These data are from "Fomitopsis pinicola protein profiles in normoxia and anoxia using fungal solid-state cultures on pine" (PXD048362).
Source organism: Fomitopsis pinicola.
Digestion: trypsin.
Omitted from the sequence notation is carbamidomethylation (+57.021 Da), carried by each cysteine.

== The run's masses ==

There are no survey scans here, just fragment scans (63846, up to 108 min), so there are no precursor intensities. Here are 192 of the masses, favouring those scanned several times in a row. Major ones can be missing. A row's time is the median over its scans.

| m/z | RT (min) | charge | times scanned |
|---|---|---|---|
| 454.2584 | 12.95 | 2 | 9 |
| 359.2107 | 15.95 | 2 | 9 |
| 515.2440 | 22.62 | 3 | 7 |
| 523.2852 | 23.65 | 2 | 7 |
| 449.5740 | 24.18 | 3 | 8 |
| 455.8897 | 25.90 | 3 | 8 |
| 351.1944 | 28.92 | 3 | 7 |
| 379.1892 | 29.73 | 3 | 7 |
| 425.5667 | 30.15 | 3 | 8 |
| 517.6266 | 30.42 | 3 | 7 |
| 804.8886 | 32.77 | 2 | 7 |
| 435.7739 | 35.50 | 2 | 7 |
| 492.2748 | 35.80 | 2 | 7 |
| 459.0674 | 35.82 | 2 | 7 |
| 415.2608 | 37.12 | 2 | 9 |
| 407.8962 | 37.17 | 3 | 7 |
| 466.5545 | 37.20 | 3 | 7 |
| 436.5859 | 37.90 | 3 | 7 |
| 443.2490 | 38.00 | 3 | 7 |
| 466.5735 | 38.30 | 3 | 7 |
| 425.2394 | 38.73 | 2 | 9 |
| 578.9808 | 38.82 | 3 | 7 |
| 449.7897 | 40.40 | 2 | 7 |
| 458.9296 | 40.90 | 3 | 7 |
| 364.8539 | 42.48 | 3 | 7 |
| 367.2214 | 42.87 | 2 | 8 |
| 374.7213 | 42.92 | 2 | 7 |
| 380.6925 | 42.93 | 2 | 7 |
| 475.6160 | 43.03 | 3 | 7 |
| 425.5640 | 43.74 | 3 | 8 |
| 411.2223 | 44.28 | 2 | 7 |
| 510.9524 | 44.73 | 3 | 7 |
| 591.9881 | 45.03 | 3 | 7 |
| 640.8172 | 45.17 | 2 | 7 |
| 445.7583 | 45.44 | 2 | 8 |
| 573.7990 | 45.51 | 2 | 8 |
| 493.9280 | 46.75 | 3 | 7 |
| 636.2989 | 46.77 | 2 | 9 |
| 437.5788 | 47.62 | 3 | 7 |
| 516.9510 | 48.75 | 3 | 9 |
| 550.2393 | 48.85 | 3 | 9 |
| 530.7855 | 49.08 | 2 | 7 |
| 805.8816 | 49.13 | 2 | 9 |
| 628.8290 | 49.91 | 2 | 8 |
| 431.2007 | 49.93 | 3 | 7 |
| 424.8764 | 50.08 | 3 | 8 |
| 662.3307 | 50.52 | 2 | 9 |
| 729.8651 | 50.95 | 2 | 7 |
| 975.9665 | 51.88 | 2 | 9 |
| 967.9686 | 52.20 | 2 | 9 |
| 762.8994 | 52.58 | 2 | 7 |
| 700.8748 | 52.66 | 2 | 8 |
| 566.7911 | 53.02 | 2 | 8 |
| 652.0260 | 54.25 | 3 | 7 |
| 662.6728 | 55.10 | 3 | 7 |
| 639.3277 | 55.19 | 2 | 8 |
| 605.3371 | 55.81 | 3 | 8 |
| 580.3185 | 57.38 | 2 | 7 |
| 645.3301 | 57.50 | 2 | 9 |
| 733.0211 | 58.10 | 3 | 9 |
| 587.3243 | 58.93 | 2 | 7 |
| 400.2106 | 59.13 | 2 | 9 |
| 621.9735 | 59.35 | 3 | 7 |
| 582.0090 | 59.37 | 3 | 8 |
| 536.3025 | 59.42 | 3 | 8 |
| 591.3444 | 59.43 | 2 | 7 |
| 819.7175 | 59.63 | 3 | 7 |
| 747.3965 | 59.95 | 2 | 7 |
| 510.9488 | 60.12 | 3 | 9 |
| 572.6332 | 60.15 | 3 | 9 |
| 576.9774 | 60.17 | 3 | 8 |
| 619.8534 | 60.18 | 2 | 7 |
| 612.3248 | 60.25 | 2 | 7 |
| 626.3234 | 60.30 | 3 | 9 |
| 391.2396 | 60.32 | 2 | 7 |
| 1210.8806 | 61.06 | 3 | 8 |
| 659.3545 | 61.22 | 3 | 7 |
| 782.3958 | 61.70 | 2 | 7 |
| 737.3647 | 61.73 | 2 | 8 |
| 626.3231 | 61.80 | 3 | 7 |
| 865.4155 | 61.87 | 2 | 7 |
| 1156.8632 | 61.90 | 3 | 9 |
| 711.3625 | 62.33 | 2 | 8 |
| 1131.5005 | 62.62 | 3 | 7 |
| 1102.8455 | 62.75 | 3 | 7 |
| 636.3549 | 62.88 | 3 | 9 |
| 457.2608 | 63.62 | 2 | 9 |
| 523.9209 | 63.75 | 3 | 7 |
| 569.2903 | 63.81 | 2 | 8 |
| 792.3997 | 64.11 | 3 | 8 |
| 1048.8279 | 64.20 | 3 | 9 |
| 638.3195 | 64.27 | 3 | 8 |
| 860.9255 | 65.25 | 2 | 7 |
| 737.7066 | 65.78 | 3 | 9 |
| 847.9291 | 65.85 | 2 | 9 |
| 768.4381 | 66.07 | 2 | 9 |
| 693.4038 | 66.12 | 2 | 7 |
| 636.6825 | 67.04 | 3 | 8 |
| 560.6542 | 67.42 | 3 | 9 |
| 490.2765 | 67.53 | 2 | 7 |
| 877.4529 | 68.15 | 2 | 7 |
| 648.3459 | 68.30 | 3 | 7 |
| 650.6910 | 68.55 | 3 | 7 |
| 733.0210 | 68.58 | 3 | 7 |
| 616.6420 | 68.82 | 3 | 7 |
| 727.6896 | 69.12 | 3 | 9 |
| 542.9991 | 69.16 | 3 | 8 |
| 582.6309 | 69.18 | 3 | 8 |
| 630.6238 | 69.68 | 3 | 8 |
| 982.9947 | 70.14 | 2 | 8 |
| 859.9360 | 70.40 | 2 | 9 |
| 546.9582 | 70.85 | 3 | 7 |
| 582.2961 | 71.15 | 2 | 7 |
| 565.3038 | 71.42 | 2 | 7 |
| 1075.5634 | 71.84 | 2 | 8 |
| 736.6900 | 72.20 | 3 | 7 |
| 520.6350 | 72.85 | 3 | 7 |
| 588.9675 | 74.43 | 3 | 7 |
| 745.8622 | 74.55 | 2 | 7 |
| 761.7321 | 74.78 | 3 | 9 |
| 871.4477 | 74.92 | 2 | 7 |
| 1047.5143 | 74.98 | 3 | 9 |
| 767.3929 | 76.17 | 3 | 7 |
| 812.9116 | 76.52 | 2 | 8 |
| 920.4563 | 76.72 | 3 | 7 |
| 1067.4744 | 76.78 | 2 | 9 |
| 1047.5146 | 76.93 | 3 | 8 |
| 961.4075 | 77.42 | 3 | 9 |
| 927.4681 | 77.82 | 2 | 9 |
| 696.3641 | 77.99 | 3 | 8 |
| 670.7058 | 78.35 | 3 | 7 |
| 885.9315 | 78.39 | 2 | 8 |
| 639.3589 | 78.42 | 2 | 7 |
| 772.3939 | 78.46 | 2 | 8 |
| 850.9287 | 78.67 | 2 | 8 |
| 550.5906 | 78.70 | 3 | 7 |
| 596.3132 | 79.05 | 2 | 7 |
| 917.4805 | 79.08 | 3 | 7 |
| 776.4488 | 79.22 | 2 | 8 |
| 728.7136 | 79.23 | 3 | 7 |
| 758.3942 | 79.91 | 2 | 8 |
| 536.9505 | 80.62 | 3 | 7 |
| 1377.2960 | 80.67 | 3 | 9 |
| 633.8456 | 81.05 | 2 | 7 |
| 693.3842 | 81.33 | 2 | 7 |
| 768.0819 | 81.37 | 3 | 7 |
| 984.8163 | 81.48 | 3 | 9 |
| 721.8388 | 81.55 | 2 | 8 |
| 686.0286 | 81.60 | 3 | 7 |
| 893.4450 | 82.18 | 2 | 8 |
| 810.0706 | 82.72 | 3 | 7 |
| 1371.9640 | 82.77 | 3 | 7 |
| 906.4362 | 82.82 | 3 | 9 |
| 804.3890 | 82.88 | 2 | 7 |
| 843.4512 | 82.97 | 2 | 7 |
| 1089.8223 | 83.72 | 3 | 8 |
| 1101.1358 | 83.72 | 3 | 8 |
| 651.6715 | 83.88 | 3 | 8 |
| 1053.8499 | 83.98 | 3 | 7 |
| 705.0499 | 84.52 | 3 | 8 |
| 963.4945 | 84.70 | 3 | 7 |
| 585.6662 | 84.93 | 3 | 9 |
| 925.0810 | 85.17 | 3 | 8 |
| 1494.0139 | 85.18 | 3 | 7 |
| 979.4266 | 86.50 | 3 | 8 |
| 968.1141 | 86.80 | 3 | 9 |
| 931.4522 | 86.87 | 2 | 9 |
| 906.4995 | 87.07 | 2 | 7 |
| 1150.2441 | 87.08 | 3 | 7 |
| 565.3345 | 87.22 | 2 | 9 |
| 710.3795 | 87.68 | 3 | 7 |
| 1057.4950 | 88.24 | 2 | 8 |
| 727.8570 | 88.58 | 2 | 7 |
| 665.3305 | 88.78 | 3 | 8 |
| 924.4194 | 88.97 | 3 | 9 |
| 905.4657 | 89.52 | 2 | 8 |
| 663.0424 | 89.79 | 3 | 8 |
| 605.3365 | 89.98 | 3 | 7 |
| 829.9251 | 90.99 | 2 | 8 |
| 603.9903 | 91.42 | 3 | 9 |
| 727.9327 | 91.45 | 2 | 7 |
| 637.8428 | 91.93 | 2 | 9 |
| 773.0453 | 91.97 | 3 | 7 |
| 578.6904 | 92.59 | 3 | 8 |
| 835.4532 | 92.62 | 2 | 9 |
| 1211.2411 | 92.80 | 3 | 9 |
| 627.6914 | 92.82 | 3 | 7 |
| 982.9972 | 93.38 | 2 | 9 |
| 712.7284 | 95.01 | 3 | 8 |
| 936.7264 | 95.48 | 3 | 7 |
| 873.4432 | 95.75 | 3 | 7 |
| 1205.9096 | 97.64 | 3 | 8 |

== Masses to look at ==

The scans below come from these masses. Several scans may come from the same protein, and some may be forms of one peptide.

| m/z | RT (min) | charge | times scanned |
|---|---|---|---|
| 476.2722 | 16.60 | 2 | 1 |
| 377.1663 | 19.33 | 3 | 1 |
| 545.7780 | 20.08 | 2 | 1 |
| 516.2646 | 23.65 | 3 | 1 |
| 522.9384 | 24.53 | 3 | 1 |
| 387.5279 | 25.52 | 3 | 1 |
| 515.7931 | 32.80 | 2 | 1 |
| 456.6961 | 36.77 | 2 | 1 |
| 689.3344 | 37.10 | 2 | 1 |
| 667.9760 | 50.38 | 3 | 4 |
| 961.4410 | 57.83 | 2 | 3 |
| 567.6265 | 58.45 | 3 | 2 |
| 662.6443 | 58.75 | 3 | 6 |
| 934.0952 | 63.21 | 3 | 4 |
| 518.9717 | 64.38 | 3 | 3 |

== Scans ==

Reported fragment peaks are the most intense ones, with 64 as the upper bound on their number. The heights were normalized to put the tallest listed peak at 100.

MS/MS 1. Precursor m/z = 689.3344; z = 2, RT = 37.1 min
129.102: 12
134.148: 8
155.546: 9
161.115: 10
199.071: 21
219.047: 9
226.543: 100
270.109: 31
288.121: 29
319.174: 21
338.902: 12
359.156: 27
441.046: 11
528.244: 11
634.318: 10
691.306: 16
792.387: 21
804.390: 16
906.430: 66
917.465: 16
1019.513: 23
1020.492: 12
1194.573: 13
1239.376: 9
Candidate: DTAAINSAISDGSR (confidence 0.90)
Labelled peaks:
129.102: 12 ?
134.148: 8 ?
155.546: 9 ?
161.115: 10 ?
199.071: 21 b2-H2O
219.047: 9 ?
226.543: 100 ?
270.109: 31 b3-H2O
288.121: 29 b3
319.174: 21 y3
338.902: 12 ?
359.156: 27 b4
441.046: 11 ?
528.244: 11 ?
634.318: 10 y6
691.306: 16 ?
792.387: 21 y8
804.390: 16 ?
906.430: 66 y9
917.465: 16 ?
1019.513: 23 y10
1020.492: 12 ?
1194.573: 13 ?
1239.376: 9 ?

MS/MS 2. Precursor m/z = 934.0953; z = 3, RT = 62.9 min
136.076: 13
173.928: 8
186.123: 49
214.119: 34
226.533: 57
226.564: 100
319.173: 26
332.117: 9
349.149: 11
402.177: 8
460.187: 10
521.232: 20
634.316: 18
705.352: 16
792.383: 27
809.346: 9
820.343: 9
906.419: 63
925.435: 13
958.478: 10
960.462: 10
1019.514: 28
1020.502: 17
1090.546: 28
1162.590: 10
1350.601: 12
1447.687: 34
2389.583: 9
Relative to scan 1, this peptide measures about 1422.61 Da heavier. Recurring here: that scan's y3, y6, y8, y9 and y10.
Candidate: NVMDYGAKGDGVTDDTAAINSAISDGSR (confidence 0.90)
Labelled peaks:
136.076: 13 Imm-Y
173.928: 8 ?
186.123: 49 a2
214.119: 34 b2
226.533: 57 ?
226.564: 100 ?
319.173: 26 y3
332.117: 9 ?
349.149: 11 ?
402.177: 8 ?
460.187: 10 b4
521.232: 20 y5
634.316: 18 y6
705.352: 16 y7
792.383: 27 y8
809.346: 9 ?
820.343: 9 b16^2
906.419: 63 y9
925.435: 13 ?
958.478: 10 ?
960.462: 10 ?
1019.514: 28 y10
1020.502: 17 ?
1090.546: 28 y11
1162.590: 10 ?
1350.601: 12 ?
1447.687: 34 ?
2389.583: 9 ?

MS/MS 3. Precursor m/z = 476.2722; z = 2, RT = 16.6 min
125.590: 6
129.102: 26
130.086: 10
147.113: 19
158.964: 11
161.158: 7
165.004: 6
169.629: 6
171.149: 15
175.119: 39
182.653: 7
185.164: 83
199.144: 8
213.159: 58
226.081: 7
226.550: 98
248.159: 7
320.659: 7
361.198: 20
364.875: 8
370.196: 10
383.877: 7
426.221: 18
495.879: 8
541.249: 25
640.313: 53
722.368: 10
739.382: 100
Candidate: LVVVDNHR (confidence 0.99)
Labelled peaks:
125.590: 6 ?
129.102: 26 ?
130.086: 10 ?
147.113: 19 ?
158.964: 11 ?
161.158: 7 ?
165.004: 6 ?
169.629: 6 ?
171.149: 15 int. VV-CO
175.119: 39 y1
182.653: 7 ?
185.164: 83 a2
199.144: 8 int. VV
213.159: 58 b2
226.081: 7 ?
226.550: 98 ?
248.159: 7 ?
320.659: 7 y5^2
361.198: 20 ?
364.875: 8 ?
370.196: 10 y6^2
383.877: 7 ?
426.221: 18 y3
495.879: 8 ?
541.249: 25 y4
640.313: 53 y5
722.368: 10 y6-NH3
739.382: 100 y6

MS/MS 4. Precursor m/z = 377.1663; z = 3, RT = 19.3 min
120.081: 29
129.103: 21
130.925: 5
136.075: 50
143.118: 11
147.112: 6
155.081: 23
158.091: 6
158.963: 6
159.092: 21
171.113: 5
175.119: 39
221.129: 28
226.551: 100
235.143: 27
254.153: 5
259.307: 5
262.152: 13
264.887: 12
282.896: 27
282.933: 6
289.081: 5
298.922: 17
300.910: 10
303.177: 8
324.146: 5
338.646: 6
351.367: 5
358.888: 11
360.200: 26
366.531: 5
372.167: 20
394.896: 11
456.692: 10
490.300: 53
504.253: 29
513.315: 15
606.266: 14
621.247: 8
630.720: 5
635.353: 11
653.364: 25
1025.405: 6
Candidate: EAWHDMGQR (confidence 0.99)
Labelled peaks:
120.081: 29 ?
129.103: 21 ?
130.925: 5 ?
136.075: 50 ?
143.118: 11 ?
147.112: 6 ?
155.081: 23 ?
158.091: 6 y1-NH3
158.963: 6 ?
159.092: 21 Imm-W
171.113: 5 ?
175.119: 39 y1
221.129: 28 ?
226.551: 100 ?
235.143: 27 ?
254.153: 5 ?
259.307: 5 ?
262.152: 13 ?
264.887: 12 ?
282.896: 27 ?
282.933: 6 ?
289.081: 5 ?
298.922: 17 ?
300.910: 10 ?
303.177: 8 y2
324.146: 5 ?
338.646: 6 ?
351.367: 5 ?
358.888: 11 ?
360.200: 26 y3
366.531: 5 ?
372.167: 20 y6^2
394.896: 11 ?
456.692: 10 y7-NH3^2
490.300: 53 ?
504.253: 29 ?
513.315: 15 ?
606.266: 14 y5
621.247: 8 b5-H2O
630.720: 5 ?
635.353: 11 ?
653.364: 25 ?
1025.405: 6 ?

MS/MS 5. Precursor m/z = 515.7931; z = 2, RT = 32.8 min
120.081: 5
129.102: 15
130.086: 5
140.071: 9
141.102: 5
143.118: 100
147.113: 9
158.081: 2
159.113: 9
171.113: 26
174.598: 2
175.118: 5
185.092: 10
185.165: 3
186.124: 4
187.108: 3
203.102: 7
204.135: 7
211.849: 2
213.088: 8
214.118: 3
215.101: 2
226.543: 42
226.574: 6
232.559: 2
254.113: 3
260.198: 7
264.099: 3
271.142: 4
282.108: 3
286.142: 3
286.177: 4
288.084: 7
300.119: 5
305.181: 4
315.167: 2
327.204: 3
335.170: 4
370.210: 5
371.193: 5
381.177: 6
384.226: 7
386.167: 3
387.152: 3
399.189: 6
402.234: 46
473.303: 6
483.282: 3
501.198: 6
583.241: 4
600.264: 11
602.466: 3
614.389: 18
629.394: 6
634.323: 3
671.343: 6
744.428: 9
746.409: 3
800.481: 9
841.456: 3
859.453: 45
Candidate: ETSVVLPTGK (confidence 0.99)
Labelled peaks:
120.081: 5 ?
129.102: 15 y1-H2O
130.086: 5 y1-NH3
140.071: 9 ?
141.102: 5 ?
143.118: 100 ?
147.113: 9 y1
158.081: 2 ?
159.113: 9 ?
171.113: 26 ?
174.598: 2 ?
175.118: 5 ?
185.092: 10 ?
185.165: 3 ?
186.124: 4 y2-H2O
187.108: 3 y2-NH3
203.102: 7 a2
204.135: 7 y2
211.849: 2 ?
213.088: 8 b2-H2O
214.118: 3 ?
215.101: 2 ?
226.543: 42 ?
226.574: 6 ?
232.559: 2 ?
254.113: 3 ?
260.198: 7 ?
264.099: 3 ?
271.142: 4 ?
282.108: 3 ?
286.142: 3 ?
286.177: 4 int. SVV
288.084: 7 ?
300.119: 5 b3-H2O
305.181: 4 y3
315.167: 2 ?
327.204: 3 ?
335.170: 4 ?
370.210: 5 ?
371.193: 5 ?
381.177: 6 ?
384.226: 7 y4-H2O
386.167: 3 ?
387.152: 3 ?
399.189: 6 b4-H2O
402.234: 46 y4
473.303: 6 ?
483.282: 3 ?
501.198: 6 ?
583.241: 4 ?
600.264: 11 ?
602.466: 3 ?
614.389: 18 y6
629.394: 6 ?
634.323: 3 ?
671.343: 6 ?
744.428: 9 ?
746.409: 3 ?
800.481: 9 y8
841.456: 3 ?
859.453: 45 ?
Another precursor seems to contribute: AVDDGVNVIK [z=2] - b2 171.11, y2 260.20, b3 286.14, y6 629.39, y7 744.43, y8 859.45

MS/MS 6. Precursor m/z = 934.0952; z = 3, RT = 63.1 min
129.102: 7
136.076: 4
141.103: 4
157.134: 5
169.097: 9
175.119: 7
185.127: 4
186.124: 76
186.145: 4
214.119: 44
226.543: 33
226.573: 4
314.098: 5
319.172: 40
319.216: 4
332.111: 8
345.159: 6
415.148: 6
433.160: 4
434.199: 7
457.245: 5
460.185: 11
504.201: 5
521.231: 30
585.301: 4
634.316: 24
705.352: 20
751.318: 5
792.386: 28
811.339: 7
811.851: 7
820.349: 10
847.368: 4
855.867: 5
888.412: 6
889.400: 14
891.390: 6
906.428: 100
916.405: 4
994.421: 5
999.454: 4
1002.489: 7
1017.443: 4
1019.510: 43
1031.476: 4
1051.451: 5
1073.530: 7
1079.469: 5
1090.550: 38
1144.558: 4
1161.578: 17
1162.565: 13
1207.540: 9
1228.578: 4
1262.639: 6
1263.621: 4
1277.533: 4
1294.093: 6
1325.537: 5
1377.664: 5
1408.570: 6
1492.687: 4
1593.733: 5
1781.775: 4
Same precursor as scan 2 and at about the same time. Recurring here: that scan's y3, y5, y6, y7, y8, y9, y10 and y11.
Candidate: NVMDYGAKGDGVTDDTAAINSAISDGSR (confidence 0.99)
Labelled peaks:
129.102: 7 ?
136.076: 4 Imm-Y
141.103: 4 ?
157.134: 5 int. AI-CO
169.097: 9 ?
175.119: 7 y1
185.127: 4 int. AI
186.124: 76 a2
186.145: 4 ?
214.119: 44 b2
226.543: 33 ?
226.573: 4 ?
314.098: 5 int. TDD-H2O
319.172: 40 y3
319.216: 4 ?
332.111: 8 int. TDD
345.159: 6 b3
415.148: 6 ?
433.160: 4 int. TDDT
434.199: 7 y4
457.245: 5 ?
460.185: 11 b4
504.201: 5 y5-NH3
521.231: 30 y5
585.301: 4 ?
634.316: 24 y6
705.352: 20 y7
751.318: 5 ?
792.386: 28 y8
811.339: 7 b16-H2O^2
811.851: 7 ?
820.349: 10 b16^2
847.368: 4 ?
855.867: 5 b17^2
888.412: 6 y9-H2O
889.400: 14 y9-NH3
891.390: 6 b18^2
906.428: 100 y9
916.405: 4 ?
994.421: 5 ?
999.454: 4 ?
1002.489: 7 y10-NH3
1017.443: 4 ?
1019.510: 43 y10
1031.476: 4 ?
1051.451: 5 b10
1073.530: 7 y11-NH3
1079.469: 5 ?
1090.550: 38 y11
1144.558: 4 y12-NH3
1161.578: 17 y12
1162.565: 13 ?
1207.540: 9 b12
1228.578: 4 ?
1262.639: 6 y13
1263.621: 4 ?
1277.533: 4 ?
1294.093: 6 y26^2
1325.537: 5 ?
1377.664: 5 y14
1408.570: 6 ?
1492.687: 4 y15
1593.733: 5 y16
1781.775: 4 b18

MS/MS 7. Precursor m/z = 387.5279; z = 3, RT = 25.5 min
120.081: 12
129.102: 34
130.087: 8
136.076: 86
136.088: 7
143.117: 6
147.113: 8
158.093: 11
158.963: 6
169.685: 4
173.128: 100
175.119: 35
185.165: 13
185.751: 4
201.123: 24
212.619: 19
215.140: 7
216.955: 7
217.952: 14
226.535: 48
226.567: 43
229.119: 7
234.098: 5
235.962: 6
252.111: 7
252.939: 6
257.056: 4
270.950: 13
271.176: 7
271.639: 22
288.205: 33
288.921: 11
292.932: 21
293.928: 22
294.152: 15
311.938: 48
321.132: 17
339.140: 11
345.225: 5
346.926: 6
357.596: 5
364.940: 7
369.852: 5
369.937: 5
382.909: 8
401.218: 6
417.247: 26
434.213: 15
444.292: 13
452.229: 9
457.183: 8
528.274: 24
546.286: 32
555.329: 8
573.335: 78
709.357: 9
Candidate: GGHSIYEEIR (confidence 0.99)
Labelled peaks:
120.081: 12 ?
129.102: 34 ?
130.087: 8 ?
136.076: 86 Imm-Y
136.088: 7 ?
143.117: 6 ?
147.113: 8 ?
158.093: 11 y1-NH3
158.963: 6 ?
169.685: 4 ?
173.128: 100 ?
175.119: 35 y1
185.165: 13 ?
185.751: 4 ?
201.123: 24 ?
212.619: 19 ?
215.140: 7 ?
216.955: 7 ?
217.952: 14 ?
226.535: 48 ?
226.567: 43 ?
229.119: 7 ?
234.098: 5 b3-H2O
235.962: 6 ?
252.111: 7 b3
252.939: 6 ?
257.056: 4 ?
270.950: 13 ?
271.176: 7 y2-NH3
271.639: 22 ?
288.205: 33 y2
288.921: 11 ?
292.932: 21 ?
293.928: 22 ?
294.152: 15 ?
311.938: 48 ?
321.132: 17 b4-H2O
339.140: 11 b4
345.225: 5 ?
346.926: 6 ?
357.596: 5 ?
364.940: 7 ?
369.852: 5 ?
369.937: 5 ?
382.909: 8 ?
401.218: 6 ?
417.247: 26 y3
434.213: 15 b5-H2O
444.292: 13 ?
452.229: 9 b5
457.183: 8 ?
528.274: 24 y4-H2O
546.286: 32 y4
555.329: 8 ?
573.335: 78 ?
709.357: 9 y5

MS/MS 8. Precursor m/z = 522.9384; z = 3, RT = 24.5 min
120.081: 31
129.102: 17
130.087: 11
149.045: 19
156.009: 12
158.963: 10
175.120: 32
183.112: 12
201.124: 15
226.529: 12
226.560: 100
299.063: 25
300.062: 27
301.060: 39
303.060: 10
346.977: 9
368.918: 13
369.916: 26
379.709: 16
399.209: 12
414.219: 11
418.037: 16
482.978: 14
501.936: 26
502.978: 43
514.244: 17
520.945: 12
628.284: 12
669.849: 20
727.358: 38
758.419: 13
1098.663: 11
Candidate: IDALRQELNDSHR (confidence 0.95)
Labelled peaks:
120.081: 31 ?
129.102: 17 ?
130.087: 11 ?
149.045: 19 ?
156.009: 12 ?
158.963: 10 ?
175.120: 32 y1
183.112: 12 ?
201.124: 15 a2
226.529: 12 ?
226.560: 100 ?
299.063: 25 ?
300.062: 27 ?
301.060: 39 ?
303.060: 10 ?
346.977: 9 ?
368.918: 13 ?
369.916: 26 ?
379.709: 16 ?
399.209: 12 y3
414.219: 11 ?
418.037: 16 ?
482.978: 14 ?
501.936: 26 ?
502.978: 43 ?
514.244: 17 y4
520.945: 12 ?
628.284: 12 y5
669.849: 20 y11^2
727.358: 38 y12^2
758.419: 13 ?
1098.663: 11 ?

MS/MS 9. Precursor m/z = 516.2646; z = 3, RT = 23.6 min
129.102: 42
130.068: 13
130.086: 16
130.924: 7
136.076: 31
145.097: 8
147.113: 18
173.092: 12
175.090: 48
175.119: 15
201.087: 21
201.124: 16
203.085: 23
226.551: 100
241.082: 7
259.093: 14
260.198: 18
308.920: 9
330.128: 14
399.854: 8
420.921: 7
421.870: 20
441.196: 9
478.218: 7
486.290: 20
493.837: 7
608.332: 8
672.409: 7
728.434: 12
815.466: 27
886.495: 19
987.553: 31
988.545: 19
Candidate: MAEEVTASGGKPELK (confidence 0.99)
Labelled peaks:
129.102: 42 y1-H2O
130.068: 13 ?
130.086: 16 y1-NH3
130.924: 7 ?
136.076: 31 ?
145.097: 8 ?
147.113: 18 y1
173.092: 12 ?
175.090: 48 a2
175.119: 15 ?
201.087: 21 ?
201.124: 16 ?
203.085: 23 b2
226.551: 100 ?
241.082: 7 ?
259.093: 14 ?
260.198: 18 y2
308.920: 9 ?
330.128: 14 int. AEE
399.854: 8 ?
420.921: 7 ?
421.870: 20 ?
441.196: 9 ?
478.218: 7 ?
486.290: 20 y4
493.837: 7 ?
608.332: 8 y12^2
672.409: 7 ?
728.434: 12 y7
815.466: 27 y8
886.495: 19 y9
987.553: 31 y10
988.545: 19 ?

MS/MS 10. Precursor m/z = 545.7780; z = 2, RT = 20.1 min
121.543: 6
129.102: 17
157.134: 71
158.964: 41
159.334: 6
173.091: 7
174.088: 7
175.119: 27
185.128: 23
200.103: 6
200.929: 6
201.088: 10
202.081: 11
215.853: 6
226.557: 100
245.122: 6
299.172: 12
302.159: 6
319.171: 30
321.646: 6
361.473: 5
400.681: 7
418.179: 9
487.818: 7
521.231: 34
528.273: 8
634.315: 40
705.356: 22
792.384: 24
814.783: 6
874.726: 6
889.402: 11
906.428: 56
Relative to scan 1, this peptide measures about 287.11 Da lighter. The peaks in common include scan 1's y3, y6, y8 and y9.
Candidate: AINSAISDGSR (confidence 0.99)
Labelled peaks:
121.543: 6 ?
129.102: 17 ?
157.134: 71 a2
158.964: 41 ?
159.334: 6 ?
173.091: 7 ?
174.088: 7 int. NS-CO
175.119: 27 y1
185.128: 23 b2
200.103: 6 ?
200.929: 6 ?
201.088: 10 ?
202.081: 11 int. NS
215.853: 6 ?
226.557: 100 ?
245.122: 6 y2-NH3
299.172: 12 b3
302.159: 6 ?
319.171: 30 y3
321.646: 6 ?
361.473: 5 ?
400.681: 7 ?
418.179: 9 ?
487.818: 7 ?
521.231: 34 y5
528.273: 8 ?
634.315: 40 y6
705.356: 22 y7
792.384: 24 y8
814.783: 6 ?
874.726: 6 ?
889.402: 11 y9-NH3
906.428: 56 y9

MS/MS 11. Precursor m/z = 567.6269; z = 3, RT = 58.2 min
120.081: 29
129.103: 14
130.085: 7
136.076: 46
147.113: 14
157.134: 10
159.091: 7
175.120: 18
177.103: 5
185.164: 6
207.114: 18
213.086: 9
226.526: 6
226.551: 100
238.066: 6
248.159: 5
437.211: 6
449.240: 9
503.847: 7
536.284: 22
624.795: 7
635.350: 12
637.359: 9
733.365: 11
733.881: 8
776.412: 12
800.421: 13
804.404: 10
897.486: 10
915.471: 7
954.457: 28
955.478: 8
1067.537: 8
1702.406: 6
Candidate: AYDRINAPYETFIK (confidence 0.90)
Labelled peaks:
120.081: 29 Imm-F
129.103: 14 y1-H2O
130.085: 7 y1-NH3
136.076: 46 Imm-Y
147.113: 14 y1
157.134: 10 ?
159.091: 7 ?
175.120: 18 ?
177.103: 5 ?
185.164: 6 ?
207.114: 18 a2
213.086: 9 ?
226.526: 6 ?
226.551: 100 ?
238.066: 6 ?
248.159: 5 ?
437.211: 6 ?
449.240: 9 y7^2
503.847: 7 ?
536.284: 22 ?
624.795: 7 ?
635.350: 12 ?
637.359: 9 y5
733.365: 11 b6
733.881: 8 y12^2
776.412: 12 a7
800.421: 13 y6
804.404: 10 b7
897.486: 10 y7
915.471: 7 ?
954.457: 28 ?
955.478: 8 ?
1067.537: 8 ?
1702.406: 6 ?

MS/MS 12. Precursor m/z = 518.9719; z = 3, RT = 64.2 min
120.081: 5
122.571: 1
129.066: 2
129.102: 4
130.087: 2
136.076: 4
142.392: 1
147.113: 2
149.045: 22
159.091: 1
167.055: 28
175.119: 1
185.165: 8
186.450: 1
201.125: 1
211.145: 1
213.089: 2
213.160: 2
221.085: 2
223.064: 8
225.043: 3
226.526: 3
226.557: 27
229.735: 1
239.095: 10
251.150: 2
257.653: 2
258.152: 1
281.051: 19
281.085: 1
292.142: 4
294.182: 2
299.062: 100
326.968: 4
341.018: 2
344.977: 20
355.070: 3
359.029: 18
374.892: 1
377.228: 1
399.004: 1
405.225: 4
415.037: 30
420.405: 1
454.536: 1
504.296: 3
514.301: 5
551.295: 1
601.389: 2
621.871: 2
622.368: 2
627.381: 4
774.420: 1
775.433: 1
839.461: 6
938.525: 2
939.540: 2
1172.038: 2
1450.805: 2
Candidate: VLPGHIVPDIPLER (confidence 0.90)
Labelled peaks:
120.081: 5 ?
122.571: 1 ?
129.066: 2 ?
129.102: 4 ?
130.087: 2 ?
136.076: 4 ?
142.392: 1 ?
147.113: 2 ?
149.045: 22 ?
159.091: 1 ?
167.055: 28 ?
175.119: 1 y1
185.165: 8 a2
186.450: 1 ?
201.125: 1 ?
211.145: 1 ?
213.089: 2 ?
213.160: 2 b2
221.085: 2 ?
223.064: 8 ?
225.043: 3 ?
226.526: 3 ?
226.557: 27 ?
229.735: 1 ?
239.095: 10 ?
251.150: 2 ?
257.653: 2 y4^2
258.152: 1 ?
281.051: 19 ?
281.085: 1 ?
292.142: 4 ?
294.182: 2 ?
299.062: 100 ?
326.968: 4 ?
341.018: 2 ?
344.977: 20 ?
355.070: 3 ?
359.029: 18 ?
374.892: 1 ?
377.228: 1 ?
399.004: 1 ?
405.225: 4 ?
415.037: 30 ?
420.405: 1 ?
454.536: 1 ?
504.296: 3 b5
514.301: 5 y4
551.295: 1 ?
601.389: 2 ?
621.871: 2 ?
622.368: 2 ?
627.381: 4 y5
774.420: 1 ?
775.433: 1 ?
839.461: 6 y7
938.525: 2 y8
939.540: 2 ?
1172.038: 2 ?
1450.805: 2 ?

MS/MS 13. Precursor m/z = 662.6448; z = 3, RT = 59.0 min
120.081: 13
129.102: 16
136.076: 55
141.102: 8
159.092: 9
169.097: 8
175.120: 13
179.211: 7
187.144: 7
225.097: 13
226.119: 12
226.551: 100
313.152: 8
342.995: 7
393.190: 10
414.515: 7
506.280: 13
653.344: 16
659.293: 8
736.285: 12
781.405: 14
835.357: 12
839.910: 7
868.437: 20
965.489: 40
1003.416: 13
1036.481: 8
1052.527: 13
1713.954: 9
Candidate: SHPQYASYSPSQFISMR (confidence 0.99)
Labelled peaks:
120.081: 13 Imm-F
129.102: 16 ?
136.076: 55 Imm-Y
141.102: 8 ?
159.092: 9 ?
169.097: 8 ?
175.120: 13 y1
179.211: 7 ?
187.144: 7 ?
225.097: 13 b2
226.119: 12 int. PQ
226.551: 100 ?
313.152: 8 int. PSQ
342.995: 7 ?
393.190: 10 y3
414.515: 7 ?
506.280: 13 y4
653.344: 16 y5
659.293: 8 ?
736.285: 12 ?
781.405: 14 y6
835.357: 12 ?
839.910: 7 ?
868.437: 20 y7
965.489: 40 y8
1003.416: 13 b9-H2O
1036.481: 8 ?
1052.527: 13 y9
1713.954: 9 ?

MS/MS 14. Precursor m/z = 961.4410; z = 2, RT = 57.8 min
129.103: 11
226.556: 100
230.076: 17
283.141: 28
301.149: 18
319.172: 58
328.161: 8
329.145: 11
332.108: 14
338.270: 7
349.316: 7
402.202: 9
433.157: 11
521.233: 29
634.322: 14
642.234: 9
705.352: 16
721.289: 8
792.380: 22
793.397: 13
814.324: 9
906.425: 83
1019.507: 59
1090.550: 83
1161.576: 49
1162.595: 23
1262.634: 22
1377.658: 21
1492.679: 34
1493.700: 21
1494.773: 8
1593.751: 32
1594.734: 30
Relative to scan 1, this peptide measures about 544.21 Da heavier. The peaks in common include scan 1's y3, y6, y8, y9 and y10.
Candidate: GDGVTDDTAAINSAISDGSR (confidence 0.99)
Labelled peaks:
129.103: 11 ?
226.556: 100 ?
230.076: 17 b3
283.141: 28 ?
301.149: 18 a4
319.172: 58 y3
328.161: 8 ?
329.145: 11 b4
332.108: 14 int. TDD
338.270: 7 ?
349.316: 7 ?
402.202: 9 ?
433.157: 11 int. TDDT
521.233: 29 y5
634.322: 14 y6
642.234: 9 b7-H2O
705.352: 16 y7
721.289: 8 ?
792.380: 22 y8
793.397: 13 ?
814.324: 9 b9-H2O
906.425: 83 y9
1019.507: 59 y10
1090.550: 83 y11
1161.576: 49 y12
1162.595: 23 ?
1262.634: 22 y13
1377.658: 21 y14
1492.679: 34 y15
1493.700: 21 ?
1494.773: 8 ?
1593.751: 32 y16
1594.734: 30 ?

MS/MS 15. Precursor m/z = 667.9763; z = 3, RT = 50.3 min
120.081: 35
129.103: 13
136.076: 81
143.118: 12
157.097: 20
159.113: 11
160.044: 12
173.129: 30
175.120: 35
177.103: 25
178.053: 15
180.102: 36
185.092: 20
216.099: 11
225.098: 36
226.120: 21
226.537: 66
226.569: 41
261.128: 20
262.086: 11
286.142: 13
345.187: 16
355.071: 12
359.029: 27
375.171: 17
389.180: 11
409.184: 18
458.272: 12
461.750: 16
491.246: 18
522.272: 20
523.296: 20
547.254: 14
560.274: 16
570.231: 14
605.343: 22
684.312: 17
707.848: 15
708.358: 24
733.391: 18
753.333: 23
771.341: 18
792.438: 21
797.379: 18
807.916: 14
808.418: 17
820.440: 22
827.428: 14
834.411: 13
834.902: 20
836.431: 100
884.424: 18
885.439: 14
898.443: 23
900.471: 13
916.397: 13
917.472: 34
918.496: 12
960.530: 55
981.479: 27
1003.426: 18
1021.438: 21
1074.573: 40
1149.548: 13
Against scan 13, the neutral mass is about 15.99 Da heavier. Shared peaks include scan 13's b2 and y1. Shifted by that mass: that scan's y3 to 409.18, y4 to 522.27, y7 to 884.42, y8 to 981.48.
Candidate: SHPQYASYSPSQFISM[Oxidation]R (confidence 0.99)
Labelled peaks:
120.081: 35 Imm-F
129.103: 13 ?
136.076: 81 Imm-Y
143.118: 12 ?
157.097: 20 ?
159.113: 11 ?
160.044: 12 ?
173.129: 30 ?
175.120: 35 y1
177.103: 25 ?
178.053: 15 ?
180.102: 36 ?
185.092: 20 ?
216.099: 11 ?
225.098: 36 b2
226.120: 21 ?
226.537: 66 ?
226.569: 41 ?
261.128: 20 ?
262.086: 11 ?
286.142: 13 ?
345.187: 16 y3-CH4SO
355.071: 12 ?
359.029: 27 ?
375.171: 17 ?
389.180: 11 int. PQY
409.184: 18 y3
458.272: 12 y4-CH4SO
461.750: 16 ?
491.246: 18 y8^2
522.272: 20 y4
523.296: 20 ?
547.254: 14 int. PQYAS
560.274: 16 ?
570.231: 14 ?
605.343: 22 y5-CH4SO
684.312: 17 b6
707.848: 15 ?
708.358: 24 ?
733.391: 18 ?
753.333: 23 b7-H2O
771.341: 18 b7
792.438: 21 ?
797.379: 18 b14^2
807.916: 14 ?
808.418: 17 ?
820.440: 22 ?
827.428: 14 ?
834.411: 13 ?
834.902: 20 ?
836.431: 100 ?
884.424: 18 y7
885.439: 14 ?
898.443: 23 ?
900.471: 13 ?
916.397: 13 b8-H2O
917.472: 34 ?
918.496: 12 ?
960.530: 55 ?
981.479: 27 y8
1003.426: 18 b9-H2O
1021.438: 21 b9
1074.573: 40 ?
1149.548: 13 ?

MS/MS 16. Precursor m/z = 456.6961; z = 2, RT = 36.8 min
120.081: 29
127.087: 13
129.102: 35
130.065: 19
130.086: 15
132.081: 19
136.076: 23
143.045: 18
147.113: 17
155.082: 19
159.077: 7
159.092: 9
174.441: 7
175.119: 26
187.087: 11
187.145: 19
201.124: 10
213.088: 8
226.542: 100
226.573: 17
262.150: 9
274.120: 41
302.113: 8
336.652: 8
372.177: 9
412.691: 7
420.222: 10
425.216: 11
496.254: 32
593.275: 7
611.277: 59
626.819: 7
Candidate: DWDAYSR (confidence 0.99)
Labelled peaks:
120.081: 29 ?
127.087: 13 ?
129.102: 35 ?
130.065: 19 ?
130.086: 15 ?
132.081: 19 ?
136.076: 23 Imm-Y
143.045: 18 ?
147.113: 17 ?
155.082: 19 ?
159.077: 7 ?
159.092: 9 Imm-W
174.441: 7 ?
175.119: 26 y1
187.087: 11 ?
187.145: 19 ?
201.124: 10 ?
213.088: 8 ?
226.542: 100 ?
226.573: 17 ?
262.150: 9 y2
274.120: 41 a2
302.113: 8 b2
336.652: 8 ?
372.177: 9 ?
412.691: 7 ?
420.222: 10 ?
425.216: 11 y3
496.254: 32 y4
593.275: 7 y5-H2O
611.277: 59 y5
626.819: 7 ?

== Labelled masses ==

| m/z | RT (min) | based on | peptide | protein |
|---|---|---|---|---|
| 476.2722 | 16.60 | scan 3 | LVVVDNHR | Phospholipase (S8DX76) |
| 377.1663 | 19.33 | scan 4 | EAWHDMGQR | Phospholipase (S8DX76) |
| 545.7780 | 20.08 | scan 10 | AINSAISDGSR | Rhamnogalacturonase A/B/Epimerase-like pectate lyase domain-containing protein (S8G2E8) |
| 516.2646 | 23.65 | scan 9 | MAEEVTASGGKPELK | Phospholipase (S8DX76) |
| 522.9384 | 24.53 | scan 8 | IDALRQELNDSHR | Phospholipase (S8DX76) |
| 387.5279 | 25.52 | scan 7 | GGHSIYEEIR | Phospholipase (S8DX76) |
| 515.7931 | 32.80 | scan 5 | ETSVVLPTGK | Phospholipase (S8DX76) |
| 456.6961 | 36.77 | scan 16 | DWDAYSR | Phospholipase (S8DX76) |
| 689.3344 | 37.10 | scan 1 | DTAAINSAISDGSR | Rhamnogalacturonase A/B/Epimerase-like pectate lyase domain-containing protein (S8G2E8) |
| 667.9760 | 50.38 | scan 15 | SHPQYASYSPSQFISM[Oxidation]R | Rhamnogalacturonase A/B/Epimerase-like pectate lyase domain-containing protein (S8G2E8) |
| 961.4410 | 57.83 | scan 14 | GDGVTDDTAAINSAISDGSR | Rhamnogalacturonase A/B/Epimerase-like pectate lyase domain-containing protein (S8G2E8) |
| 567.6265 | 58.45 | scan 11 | AYDRINAPYETFIK | Phospholipase (S8DX76) |
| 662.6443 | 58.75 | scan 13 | SHPQYASYSPSQFISMR | Rhamnogalacturonase A/B/Epimerase-like pectate lyase domain-containing protein (S8G2E8) |
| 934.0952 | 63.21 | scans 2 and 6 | NVMDYGAKGDGVTDDTAAINSAISDGSR | Rhamnogalacturonase A/B/Epimerase-like pectate lyase domain-containing protein (S8G2E8) |
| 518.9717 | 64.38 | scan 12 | VLPGHIVPDIPLER | Phospholipase (S8DX76) |

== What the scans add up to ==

- Scans 1, 2, 6, 10, 13, 14 and 15: 5 peptides of Rhamnogalacturonase A/B/Epimerase-like pectate lyase domain-containing protein (FOMPIDRAFT_38604, S8G2E8, Fomitopsis schrenkii). These scans cover residues 67-94 and 406-422 of its 782 residues.
- Scans 3, 4, 5, 7, 8, 9, 11, 12 and 16: 9 peptides of Phospholipase (FOMPIDRAFT_1053909, S8DX76, Fomitopsis schrenkii). These scans cover residues 47-59, 189-196, 324-332, 474-483, 500-513, 546-570, 785-791 and 796-809 of its 852 residues.